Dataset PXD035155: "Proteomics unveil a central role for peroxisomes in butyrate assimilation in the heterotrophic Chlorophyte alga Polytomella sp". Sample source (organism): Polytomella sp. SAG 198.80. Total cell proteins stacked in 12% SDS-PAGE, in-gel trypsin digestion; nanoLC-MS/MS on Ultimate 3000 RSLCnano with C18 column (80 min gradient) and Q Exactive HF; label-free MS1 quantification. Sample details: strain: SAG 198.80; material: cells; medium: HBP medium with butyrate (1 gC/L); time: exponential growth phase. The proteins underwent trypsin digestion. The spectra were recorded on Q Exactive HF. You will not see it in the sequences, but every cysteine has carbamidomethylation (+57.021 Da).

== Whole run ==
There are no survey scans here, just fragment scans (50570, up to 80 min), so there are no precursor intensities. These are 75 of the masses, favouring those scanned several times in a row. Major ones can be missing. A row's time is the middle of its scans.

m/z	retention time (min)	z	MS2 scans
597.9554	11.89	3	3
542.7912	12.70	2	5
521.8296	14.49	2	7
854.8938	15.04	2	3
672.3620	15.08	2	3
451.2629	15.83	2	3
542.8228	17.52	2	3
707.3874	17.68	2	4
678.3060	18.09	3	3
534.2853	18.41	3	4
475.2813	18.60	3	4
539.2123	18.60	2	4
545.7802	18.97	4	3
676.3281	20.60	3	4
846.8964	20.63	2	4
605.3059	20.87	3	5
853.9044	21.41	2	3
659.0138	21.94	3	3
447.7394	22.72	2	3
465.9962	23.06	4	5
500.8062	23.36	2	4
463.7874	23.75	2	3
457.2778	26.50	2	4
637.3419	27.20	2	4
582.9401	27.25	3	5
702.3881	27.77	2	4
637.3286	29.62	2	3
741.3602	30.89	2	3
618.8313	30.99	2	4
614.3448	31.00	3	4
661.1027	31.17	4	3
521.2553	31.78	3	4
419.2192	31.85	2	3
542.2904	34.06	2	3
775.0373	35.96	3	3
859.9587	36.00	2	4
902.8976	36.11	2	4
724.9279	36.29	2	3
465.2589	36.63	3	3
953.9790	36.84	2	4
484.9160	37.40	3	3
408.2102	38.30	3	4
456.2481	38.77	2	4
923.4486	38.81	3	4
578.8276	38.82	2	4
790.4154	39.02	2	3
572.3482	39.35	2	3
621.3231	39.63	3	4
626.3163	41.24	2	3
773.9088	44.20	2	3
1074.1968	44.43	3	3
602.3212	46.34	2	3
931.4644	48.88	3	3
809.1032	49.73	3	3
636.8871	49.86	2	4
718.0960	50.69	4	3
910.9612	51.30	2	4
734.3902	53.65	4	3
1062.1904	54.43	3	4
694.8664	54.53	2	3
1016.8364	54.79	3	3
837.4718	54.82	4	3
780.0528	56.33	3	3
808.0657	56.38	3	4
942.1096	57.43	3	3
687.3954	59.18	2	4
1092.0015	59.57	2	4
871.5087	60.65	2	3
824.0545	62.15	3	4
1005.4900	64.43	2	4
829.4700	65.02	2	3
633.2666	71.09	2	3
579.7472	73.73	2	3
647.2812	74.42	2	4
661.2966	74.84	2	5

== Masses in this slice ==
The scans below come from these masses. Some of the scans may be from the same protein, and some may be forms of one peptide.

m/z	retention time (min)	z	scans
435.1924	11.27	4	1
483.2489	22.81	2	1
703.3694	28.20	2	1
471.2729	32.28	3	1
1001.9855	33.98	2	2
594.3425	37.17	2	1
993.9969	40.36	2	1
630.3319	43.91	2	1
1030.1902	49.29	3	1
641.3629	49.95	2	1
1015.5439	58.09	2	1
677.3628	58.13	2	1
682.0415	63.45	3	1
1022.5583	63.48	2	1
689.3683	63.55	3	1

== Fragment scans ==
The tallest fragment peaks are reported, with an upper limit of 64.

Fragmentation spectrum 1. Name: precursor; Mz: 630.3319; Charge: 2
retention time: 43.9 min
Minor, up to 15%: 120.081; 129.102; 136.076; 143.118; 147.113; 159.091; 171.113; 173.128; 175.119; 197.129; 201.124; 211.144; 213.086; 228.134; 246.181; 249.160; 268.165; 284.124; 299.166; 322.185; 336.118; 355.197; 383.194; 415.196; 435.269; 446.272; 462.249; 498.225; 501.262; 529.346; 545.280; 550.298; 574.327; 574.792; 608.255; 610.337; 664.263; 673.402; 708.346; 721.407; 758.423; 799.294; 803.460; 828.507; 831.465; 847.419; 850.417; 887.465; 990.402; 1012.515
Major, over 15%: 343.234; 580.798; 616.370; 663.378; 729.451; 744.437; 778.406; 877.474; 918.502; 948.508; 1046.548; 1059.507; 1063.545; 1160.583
Proposed peptide: VPDAVDIDIFR (confidence 0.99)
Protein: AAA+ ATPase domain-containing protein (PPAR00522_LOCUS20233, A0A7S0YRK2, Polytomella parva)
Interpreted peaks: y9 (1063.545), y6 (778.406), y8 (948.508), y10 (1160.583), y7 (877.474), y10 2+ (580.798), y5 (663.378), imm(F) (120.081), int. PDA (284.124), y1 (175.119), int. PD (213.086), y3 (435.269), y4 (550.298), b4 (383.194), a4 (355.197), b2 (197.129), int. AV (171.113), int. AV-CO (143.118), y2 (322.185)

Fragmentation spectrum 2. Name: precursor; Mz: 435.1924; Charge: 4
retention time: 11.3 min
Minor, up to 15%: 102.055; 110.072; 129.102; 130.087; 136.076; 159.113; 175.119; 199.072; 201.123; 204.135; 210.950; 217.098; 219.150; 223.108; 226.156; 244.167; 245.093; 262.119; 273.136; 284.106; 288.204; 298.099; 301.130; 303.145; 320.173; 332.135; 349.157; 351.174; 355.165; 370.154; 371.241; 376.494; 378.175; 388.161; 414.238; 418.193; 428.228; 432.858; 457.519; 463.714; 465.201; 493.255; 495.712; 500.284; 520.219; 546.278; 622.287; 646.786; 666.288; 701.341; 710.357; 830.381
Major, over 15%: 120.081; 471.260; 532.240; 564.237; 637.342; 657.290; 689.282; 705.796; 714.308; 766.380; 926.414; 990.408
Proposed peptide: VFNSYHCEHEM(ox)LR (confidence 0.99)
Protein: Glycine cleavage system P-protein N-terminal domain-containing protein (PPAR00522_LOCUS19934, A0A7S0VS26, Polytomella parva)
Interpreted peaks: y7-CH4SO (926.414), y8-CH4SO 2+ (532.240), y6-CH4SO (766.380), y8 2+ (564.237), y7 (990.408), imm(F) (120.081), y10 2+ (689.282), y10-CH4SO 2+ (657.290), y5-CH4SO (637.342), y4-CH4SO (500.284), y5 (701.341), y6 (830.381), imm(H) (110.072), imm(Y) (136.076), y7 2+ (495.712), y1 (175.119), y3-CH4SO (371.241), y4-H2O (546.278), a2 (219.150), int. SYH-H2O (370.154), y7-CH4SO 2+ (463.714), int. SYH (388.161), y8 3+ (376.494), y2 (288.204), y5 2+ (351.174), imm(E) (102.055)

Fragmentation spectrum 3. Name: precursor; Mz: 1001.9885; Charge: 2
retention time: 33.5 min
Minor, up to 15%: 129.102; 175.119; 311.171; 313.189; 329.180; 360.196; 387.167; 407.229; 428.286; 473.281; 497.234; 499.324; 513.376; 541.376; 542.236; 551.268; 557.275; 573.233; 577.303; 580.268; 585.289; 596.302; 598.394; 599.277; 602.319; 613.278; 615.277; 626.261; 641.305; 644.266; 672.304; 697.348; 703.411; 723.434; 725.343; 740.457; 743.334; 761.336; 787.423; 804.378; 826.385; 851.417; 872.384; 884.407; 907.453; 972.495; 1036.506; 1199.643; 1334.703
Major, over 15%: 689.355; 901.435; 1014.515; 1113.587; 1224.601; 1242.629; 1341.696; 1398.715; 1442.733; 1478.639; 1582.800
Proposed peptide: ADGLGM(ox)TVEVLPDSEIANR (confidence 0.99)
Protein: Glycine cleavage system P-protein N-terminal domain-containing protein (PPAR00522_LOCUS19934, A0A7S0VS26, Polytomella parva)
Interpreted peaks: y8 (901.435), y11 (1242.629), y9 (1014.515), y13 (1442.733), y12 (1341.696), y10 (1113.587), y6 (689.355), y11-H2O (1224.601), y15-CH4SO (1582.800), y8-NH3 (884.407), y4 (473.281), y7 (804.378), b6-CH4SO (497.234), b8-H2O (743.334), b9-H2O (872.384), y5 (602.319), b9-CH4SO (826.385), y3 (360.196), b8 (761.336), b7-H2O (644.266), b8-CH4SO (697.348), y1 (175.119), int. PDSEIA (613.278), y5-NH3 (585.289)

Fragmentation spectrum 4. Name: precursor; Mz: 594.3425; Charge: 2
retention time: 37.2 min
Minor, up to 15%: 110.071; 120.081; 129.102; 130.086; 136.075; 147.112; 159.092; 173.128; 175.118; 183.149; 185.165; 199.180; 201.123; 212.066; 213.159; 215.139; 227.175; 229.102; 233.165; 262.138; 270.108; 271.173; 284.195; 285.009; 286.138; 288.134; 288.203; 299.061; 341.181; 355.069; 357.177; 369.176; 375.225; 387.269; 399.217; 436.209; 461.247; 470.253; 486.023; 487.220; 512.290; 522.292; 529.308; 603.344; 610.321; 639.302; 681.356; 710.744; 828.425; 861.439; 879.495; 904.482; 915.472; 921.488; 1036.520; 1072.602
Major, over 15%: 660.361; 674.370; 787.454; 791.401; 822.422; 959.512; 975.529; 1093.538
Proposed peptide: IVALMGTDLVR (confidence 0.98)
Protein: Dynein heavy chain tail domain-containing protein (PPAR00522_LOCUS20245, A0A7S0VKV3, Polytomella parva)
Interpreted peaks: y9 (975.529), y7 (791.401), y6 (660.361), y8 (904.482), y1 (175.118), a2 (185.165), y5 (603.344), b2 (213.159), b3 (284.195), y3 (387.269)

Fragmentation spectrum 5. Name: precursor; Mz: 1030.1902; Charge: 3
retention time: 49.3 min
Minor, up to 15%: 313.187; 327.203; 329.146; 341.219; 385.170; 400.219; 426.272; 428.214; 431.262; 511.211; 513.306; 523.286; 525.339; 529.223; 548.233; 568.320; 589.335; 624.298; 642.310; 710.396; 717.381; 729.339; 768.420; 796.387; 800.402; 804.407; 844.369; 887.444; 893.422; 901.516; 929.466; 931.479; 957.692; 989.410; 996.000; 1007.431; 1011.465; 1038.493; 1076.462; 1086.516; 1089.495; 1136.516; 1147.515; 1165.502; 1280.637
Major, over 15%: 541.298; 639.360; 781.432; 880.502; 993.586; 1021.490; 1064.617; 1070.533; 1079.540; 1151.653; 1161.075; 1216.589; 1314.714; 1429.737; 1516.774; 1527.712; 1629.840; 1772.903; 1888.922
Proposed peptide: DVGGVLVQYPATDGSISDYSALVAAAHGVGAK (confidence 0.99)
Protein: Glycine cleavage system P-protein N-terminal domain-containing protein (PPAR00522_LOCUS19934, A0A7S0VS26, Polytomella parva)
Interpreted peaks: y16 (1516.774), y23 2+ (1079.540), y14 (1314.714), y9 (781.432), y13 (1151.653), y24 2+ (1161.075), y15 (1429.737), y17 (1629.840), y10 (880.502), y20 (1888.922), y23-H2O 2+ (1070.533), y12 (1064.617), y7 (639.360), y11 (993.586), b6 (541.298), y25-NH3 2+ (1216.589), y6 (568.320), b5 (428.214), y8 (710.396), b4 (329.146), a5 (400.219), y5 (431.262), b9 (931.479), int. PATD (385.170), a6 (513.306), int. PATDGS (529.223), int. LVQ (341.219), int. GGVL (327.203), b8 (768.420), b6-H2O (523.286), int. VGGV (313.187)

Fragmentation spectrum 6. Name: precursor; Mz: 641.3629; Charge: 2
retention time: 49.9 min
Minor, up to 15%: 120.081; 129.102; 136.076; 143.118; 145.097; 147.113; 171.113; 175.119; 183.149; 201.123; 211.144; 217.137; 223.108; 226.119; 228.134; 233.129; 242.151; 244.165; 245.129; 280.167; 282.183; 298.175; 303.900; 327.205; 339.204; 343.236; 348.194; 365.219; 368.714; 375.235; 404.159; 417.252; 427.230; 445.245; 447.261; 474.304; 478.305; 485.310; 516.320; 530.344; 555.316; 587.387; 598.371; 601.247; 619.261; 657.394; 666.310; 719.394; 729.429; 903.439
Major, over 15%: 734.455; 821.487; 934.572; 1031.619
Proposed peptide: SYPLSFIVLSR (confidence 0.99)
Protein: Uncharacterized protein (PPAR00522_LOCUS2750, A0A7S0ULY5, Polytomella parva)
Interpreted peaks: y7 (821.487), y9 (1031.619), y8 (934.572), y6 (734.455), a2 (223.108), y5 (587.387), y4 (474.304), int. PL-CO (183.149), imm(Y) (136.076), imm(F) (120.081), int. PL (211.144), y1 (175.119), int. PLS (298.175), int. PLSF (445.245), int. PLSFIV (657.394), y3 (375.235), int. LS (201.123), y9 2+ (516.320), int. LSF (348.194), int. PLS-H2O (280.167), int. SFIV (447.261)

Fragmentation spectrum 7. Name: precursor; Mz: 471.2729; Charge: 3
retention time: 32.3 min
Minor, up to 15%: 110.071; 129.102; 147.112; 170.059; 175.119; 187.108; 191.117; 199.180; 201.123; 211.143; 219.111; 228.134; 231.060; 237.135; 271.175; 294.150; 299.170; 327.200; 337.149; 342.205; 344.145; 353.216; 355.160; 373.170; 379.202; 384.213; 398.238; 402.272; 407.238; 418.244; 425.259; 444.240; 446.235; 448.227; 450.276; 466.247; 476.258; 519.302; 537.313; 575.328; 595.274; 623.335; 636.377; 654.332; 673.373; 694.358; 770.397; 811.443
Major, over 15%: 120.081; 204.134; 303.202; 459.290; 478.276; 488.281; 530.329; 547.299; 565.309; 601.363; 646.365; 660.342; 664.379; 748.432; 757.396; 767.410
Proposed peptide: VHGLASVFAAGVVGK (confidence 0.99)
Protein: Glycine cleavage system P-protein N-terminal domain-containing protein (PPAR00522_LOCUS19934, A0A7S0VS26, Polytomella parva)
Interpreted peaks: y7 (601.363), b7-H2O (646.365), b6-H2O (547.299), y6 (530.329), b7 (664.379), b6 (565.309), y5 (459.290), imm(F) (120.081), y3 (303.202), b5 (478.276), y8 (748.432), y2 (204.134), b8 (811.443), b4 (407.238), a7 (636.377), b2 (237.135), int. AAGV (299.170), y1-H2O (129.102), a6 (537.313), int. AGV (228.134), int. FA-CO (191.117), y1 (147.112), int. FA (219.111), y2-NH3 (187.108), imm(H) (110.071), int. AGVV (327.200), y4 (402.272)

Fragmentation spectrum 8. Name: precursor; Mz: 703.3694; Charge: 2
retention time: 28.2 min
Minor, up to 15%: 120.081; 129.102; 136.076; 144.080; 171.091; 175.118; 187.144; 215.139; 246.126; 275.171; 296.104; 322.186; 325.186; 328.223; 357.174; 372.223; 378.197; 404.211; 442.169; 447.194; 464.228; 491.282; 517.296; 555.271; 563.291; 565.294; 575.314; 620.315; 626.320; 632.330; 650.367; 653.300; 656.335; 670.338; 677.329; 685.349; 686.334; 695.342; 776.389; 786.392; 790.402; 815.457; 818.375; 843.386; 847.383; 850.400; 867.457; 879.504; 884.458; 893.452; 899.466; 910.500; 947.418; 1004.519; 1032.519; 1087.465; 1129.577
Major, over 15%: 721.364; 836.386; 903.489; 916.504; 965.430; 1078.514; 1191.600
Proposed peptide: TIIIEDTGVGMTR (confidence 0.99)
Protein: Histidine kinase/HSP90-like ATPase domain-containing protein (PPAR00522_LOCUS21960, A0A7S0VLQ9, Polytomella parva)
Interpreted peaks: y10 (1078.514), y9 (965.430), y11 (1191.600), y7 (721.364), y8 (836.386), b2 (215.139), a2 (187.144), y9-H2O (947.418), y6 (620.315), b3 (328.223), y4 (464.228), y8-H2O (818.375), y1 (175.118), y5 (563.291), y4-NH3 (447.194)

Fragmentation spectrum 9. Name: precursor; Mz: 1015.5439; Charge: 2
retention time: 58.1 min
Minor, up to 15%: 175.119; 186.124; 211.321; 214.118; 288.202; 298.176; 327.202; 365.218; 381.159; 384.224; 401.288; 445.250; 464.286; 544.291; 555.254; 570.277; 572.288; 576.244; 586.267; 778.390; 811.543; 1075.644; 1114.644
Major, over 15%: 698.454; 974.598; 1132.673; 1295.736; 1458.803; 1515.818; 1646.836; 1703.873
Proposed peptide: NVIGMGYYGTYLPTVILR (confidence 0.99)
Protein: Glycine cleavage system P-protein N-terminal domain-containing protein (PPAR00522_LOCUS19934, A0A7S0VS26, Polytomella parva)
Interpreted peaks: y13 (1515.818), y15 (1703.873), y11 (1295.736), y10 (1132.673), y12 (1458.803), y6 (698.454), y14 (1646.836), y8 (974.598), y7 (811.543), y9 (1075.644), a2 (186.124), b2 (214.118), y10-H2O (1114.644), b4 (384.224), y3 (401.288), b3 (327.202), y1 (175.119), b6 (572.288), b6-NH3 (555.254), a6 (544.291), y2 (288.202), int. PTV (298.176)

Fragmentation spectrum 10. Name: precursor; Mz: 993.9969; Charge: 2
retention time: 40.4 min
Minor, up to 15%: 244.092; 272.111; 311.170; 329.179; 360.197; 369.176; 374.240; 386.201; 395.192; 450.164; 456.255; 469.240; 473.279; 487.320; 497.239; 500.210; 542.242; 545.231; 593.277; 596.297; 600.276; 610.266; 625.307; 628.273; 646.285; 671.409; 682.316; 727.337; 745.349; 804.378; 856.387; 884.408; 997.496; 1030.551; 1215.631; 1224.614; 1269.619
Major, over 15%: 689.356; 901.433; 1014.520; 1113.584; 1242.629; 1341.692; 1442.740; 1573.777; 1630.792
Relative to scan 3, the neutral mass is about 15.98 Da lighter. Shared peaks include that scan's y6, y7, y8, y9, y10, y11, y12 and y13. Moved by the same mass: scan 3's b8 to 745.349.
Proposed peptide: ADGLGMTVEVLPDSEIANR (confidence 0.99)
Protein: Glycine cleavage system P-protein N-terminal domain-containing protein (PPAR00522_LOCUS19934, A0A7S0VS26, Polytomella parva)
Interpreted peaks: y8 (901.433), y11 (1242.629), y13 (1442.740), y9 (1014.520), y12 (1341.692), y10 (1113.584), y15 (1630.792), y6 (689.356), y14 (1573.777), y11-H2O (1224.614), y9-NH3 (997.496), b7-H2O (628.273), b8-H2O (727.337), y4 (473.279), y8-NH3 (884.408), y7 (804.378), b9-H2O (856.387), b3 (244.092), b8 (745.349), b7 (646.285), int. PDSEI (542.242), y3 (360.197), y4-NH3 (456.255), b6 (545.231)

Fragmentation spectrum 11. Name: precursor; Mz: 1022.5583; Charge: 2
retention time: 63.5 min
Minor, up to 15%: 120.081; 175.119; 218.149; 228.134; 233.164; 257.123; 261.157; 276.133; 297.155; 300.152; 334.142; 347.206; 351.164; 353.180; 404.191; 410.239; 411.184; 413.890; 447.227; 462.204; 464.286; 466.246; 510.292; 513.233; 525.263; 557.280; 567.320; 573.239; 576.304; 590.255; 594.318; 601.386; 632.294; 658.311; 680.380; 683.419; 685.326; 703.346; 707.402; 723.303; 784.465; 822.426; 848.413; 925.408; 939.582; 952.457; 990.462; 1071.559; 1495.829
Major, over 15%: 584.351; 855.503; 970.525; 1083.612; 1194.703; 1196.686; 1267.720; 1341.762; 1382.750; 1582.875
Proposed peptide: VAGFSSLDALIDATVPQAIR (confidence 0.99)
Protein: Glycine cleavage system P-protein N-terminal domain-containing protein (PPAR00522_LOCUS19934, A0A7S0VS26, Polytomella parva)
Interpreted peaks: y13 (1382.750), y10 (1083.612), y9 (970.525), y15 (1582.875), y5 (584.351), y11 (1196.686), y8 (855.503), y14 (1495.829), y7 (784.465), y5-NH3 (567.320), b9 (848.413), y6 (683.419), imm(F) (120.081), int. AGF (276.133), int. PQAI (410.239), int. PQA (297.155), b3 (228.134), y1 (175.119), int. LDA (300.152)

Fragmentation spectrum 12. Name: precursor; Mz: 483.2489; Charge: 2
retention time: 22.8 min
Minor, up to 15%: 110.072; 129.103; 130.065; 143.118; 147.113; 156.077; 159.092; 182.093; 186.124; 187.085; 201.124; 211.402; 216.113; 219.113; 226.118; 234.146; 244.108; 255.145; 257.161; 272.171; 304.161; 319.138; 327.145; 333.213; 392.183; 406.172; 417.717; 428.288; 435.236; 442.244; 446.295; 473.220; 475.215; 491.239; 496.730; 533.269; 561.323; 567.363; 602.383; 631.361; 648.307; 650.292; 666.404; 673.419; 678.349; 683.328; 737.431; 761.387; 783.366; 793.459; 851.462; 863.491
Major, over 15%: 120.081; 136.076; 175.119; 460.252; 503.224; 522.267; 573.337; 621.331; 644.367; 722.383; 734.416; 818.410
Proposed peptide: GWTVSYPR (confidence 0.90)
Protein: Fatty acid hydroxylase domain-containing protein (PPAR00522_LOCUS5305, A0A7S0YCH2, Polytomella parva)
Interpreted peaks: y6 (722.383), y4 (522.267), y5 (621.331), imm(Y) (136.076), y1 (175.119), y2-NH3 (255.145), b2 (244.108), a2 (216.113), y3 (435.236), y2 (272.171), imm(W) (159.092), b3-H2O (327.145)

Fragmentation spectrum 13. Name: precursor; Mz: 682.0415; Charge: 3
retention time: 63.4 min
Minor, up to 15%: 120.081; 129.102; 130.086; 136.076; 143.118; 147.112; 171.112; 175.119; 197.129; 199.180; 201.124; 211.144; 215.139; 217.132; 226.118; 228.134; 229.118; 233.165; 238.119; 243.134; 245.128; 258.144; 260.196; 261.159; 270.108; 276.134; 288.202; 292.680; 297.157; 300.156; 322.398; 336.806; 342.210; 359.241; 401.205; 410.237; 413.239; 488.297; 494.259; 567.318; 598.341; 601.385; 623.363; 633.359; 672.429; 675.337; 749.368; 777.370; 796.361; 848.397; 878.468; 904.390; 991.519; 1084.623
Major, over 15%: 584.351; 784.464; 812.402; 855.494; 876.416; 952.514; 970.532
Same neutral mass as scan 11, in a different charge state and at about the same time. Shared peaks include scan 11's b3, y1, y5, y7, y8 and y9.
Proposed peptide: VAGFSSLDALIDATVPQAIR (confidence 0.99)
Protein: Glycine cleavage system P-protein N-terminal domain-containing protein (PPAR00522_LOCUS19934, A0A7S0VS26, Polytomella parva)
Interpreted peaks: y5 (584.351), y9 (970.532), y7 (784.464), y8 (855.494), y9-H2O (952.514), b8 (777.370), y5-NH3 (567.318), imm(F) (120.081), y1 (175.119), int. LDA (300.156), y6 2+ (342.210), b3 (228.134), int. SL (201.124), y3 (359.241), int. LDAL (413.239), int. IDAT (401.205), int. PQA (297.157), y5 2+ (292.680), int. PQAI (410.237), b2 (171.112), int. PQ (226.118), a2 (143.118), int. LD (229.118), y2 (288.202), int. AGF (276.134), int. VP (197.129)

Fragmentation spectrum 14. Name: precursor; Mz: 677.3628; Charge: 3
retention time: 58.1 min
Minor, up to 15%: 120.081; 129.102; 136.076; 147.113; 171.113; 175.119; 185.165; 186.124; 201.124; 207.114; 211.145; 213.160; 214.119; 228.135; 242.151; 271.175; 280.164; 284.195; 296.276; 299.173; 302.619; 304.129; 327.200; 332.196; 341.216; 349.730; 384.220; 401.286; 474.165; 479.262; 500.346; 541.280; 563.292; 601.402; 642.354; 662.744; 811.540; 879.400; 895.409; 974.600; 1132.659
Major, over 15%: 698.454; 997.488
Same neutral mass as scan 9, at another charge and at about the same time. Shared peaks include scan 9's b3, b4, y1, y3, y6, y7, y8 and y10.
Proposed peptide: NVIGMGYYGTYLPTVILR (confidence 0.99)
Protein: Glycine cleavage system P-protein N-terminal domain-containing protein (PPAR00522_LOCUS19934, A0A7S0VS26, Polytomella parva)
Interpreted peaks: y6 (698.454), y10 (1132.659), y8 (974.600), imm(Y) (136.076), y7 (811.540), y5 (601.402), a2 (186.124), y6 2+ (349.730), y1 (175.119), int. VI-CO (185.165), b2 (214.119), y4 (500.346), y3 (401.286), b3 (327.200), int. VI (213.160), b4 (384.220), int. TV (201.124), y6-NH3 2+ (341.216), int. IG (171.113), y2-NH3 (271.175), int. LP (211.145)

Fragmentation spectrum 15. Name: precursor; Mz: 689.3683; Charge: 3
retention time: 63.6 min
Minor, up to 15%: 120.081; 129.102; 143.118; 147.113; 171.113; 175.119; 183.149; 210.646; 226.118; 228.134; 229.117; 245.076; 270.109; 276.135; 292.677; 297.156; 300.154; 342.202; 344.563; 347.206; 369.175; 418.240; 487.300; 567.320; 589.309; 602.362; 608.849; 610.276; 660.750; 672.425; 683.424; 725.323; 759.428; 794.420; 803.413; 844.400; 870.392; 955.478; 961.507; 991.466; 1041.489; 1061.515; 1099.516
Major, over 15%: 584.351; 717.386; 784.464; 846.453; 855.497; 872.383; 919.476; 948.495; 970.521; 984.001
Relative to scan 13, the neutral mass is about 21.98 Da heavier. The peaks in common include that scan's b2, b3, y1, y5, y5 2+, y7, y8 and y9.
Proposed peptide: VAGFSSLDALIDATVPQAIR plus a sodium ion in place of a proton (+21.982 Da), site not determined (confidence 0.90)
Protein: Glycine cleavage system P-protein N-terminal domain-containing protein (PPAR00522_LOCUS19934, A0A7S0VS26, Polytomella parva)
Interpreted peaks: y18 2+ (948.495), y5 (584.351), y19 2+ (984.001), y9 (970.521), y16 2+ (846.453), y8 (855.497), y7 (784.464), y5-NH3 (567.320), b9 (870.392), y15-NH3 2+ (794.420), y4 (487.300), imm(F) (120.081), y14 2+ (759.428), y6 (683.424), y1 (175.119), a2 (143.118), b2 (171.113), y5 2+ (292.677), int. PQA (297.156), int. LID (342.202), b3 (228.134), int. PQ (226.118), int. AGF (276.135), int. ID (229.117), int. IDA (300.154)

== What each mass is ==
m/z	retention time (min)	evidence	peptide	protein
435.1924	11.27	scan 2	VFNSYHCEHEM(ox)LR	Glycine cleavage system P-protein N-terminal domain-containing protein (A0A7S0VS26)
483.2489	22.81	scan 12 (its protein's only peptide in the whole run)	GWTVSYPR	Fatty acid hydroxylase domain-containing protein (A0A7S0YCH2) (rests on one peptide)
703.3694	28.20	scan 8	TIIIEDTGVGMTR	Histidine kinase/HSP90-like ATPase domain-containing protein (A0A7S0VLQ9)
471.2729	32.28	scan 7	VHGLASVFAAGVVGK	Glycine cleavage system P-protein N-terminal domain-containing protein (A0A7S0VS26)
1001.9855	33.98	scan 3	ADGLGM(ox)TVEVLPDSEIANR	Glycine cleavage system P-protein N-terminal domain-containing protein (A0A7S0VS26)
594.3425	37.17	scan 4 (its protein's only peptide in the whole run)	IVALMGTDLVR	Dynein heavy chain tail domain-containing protein (A0A7S0VKV3) (rests on one peptide)
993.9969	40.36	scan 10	ADGLGMTVEVLPDSEIANR	Glycine cleavage system P-protein N-terminal domain-containing protein (A0A7S0VS26)
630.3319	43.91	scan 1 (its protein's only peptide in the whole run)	VPDAVDIDIFR	AAA+ ATPase domain-containing protein (A0A7S0YRK2) (rests on one peptide)
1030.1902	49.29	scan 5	DVGGVLVQYPATDGSISDYSALVAAAHGVGAK	Glycine cleavage system P-protein N-terminal domain-containing protein (A0A7S0VS26)
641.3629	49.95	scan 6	SYPLSFIVLSR	Uncharacterized protein (A0A7S0ULY5)
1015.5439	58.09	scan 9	NVIGMGYYGTYLPTVILR	Glycine cleavage system P-protein N-terminal domain-containing protein (A0A7S0VS26)
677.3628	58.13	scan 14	NVIGMGYYGTYLPTVILR	Glycine cleavage system P-protein N-terminal domain-containing protein (A0A7S0VS26)
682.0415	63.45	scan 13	VAGFSSLDALIDATVPQAIR	Glycine cleavage system P-protein N-terminal domain-containing protein (A0A7S0VS26)
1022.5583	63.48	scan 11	VAGFSSLDALIDATVPQAIR	Glycine cleavage system P-protein N-terminal domain-containing protein (A0A7S0VS26)
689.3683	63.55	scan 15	VAGFSSLDALIDATVPQAIR + a sodium ion in place of a proton (+21.982 Da) (site open)	Glycine cleavage system P-protein N-terminal domain-containing protein (A0A7S0VS26)

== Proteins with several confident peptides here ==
- Scans 2, 3, 5, 7, 9, 10, 11, 13, 14 and 15: 6 peptides of Glycine cleavage system P-protein N-terminal domain-containing protein (PPAR00522_LOCUS19934, A0A7S0VS26, Polytomella parva). These scans cover residues 123-142, 177-194, 284-302, 306-337, 459-473 and 612-624 of its 732 residues.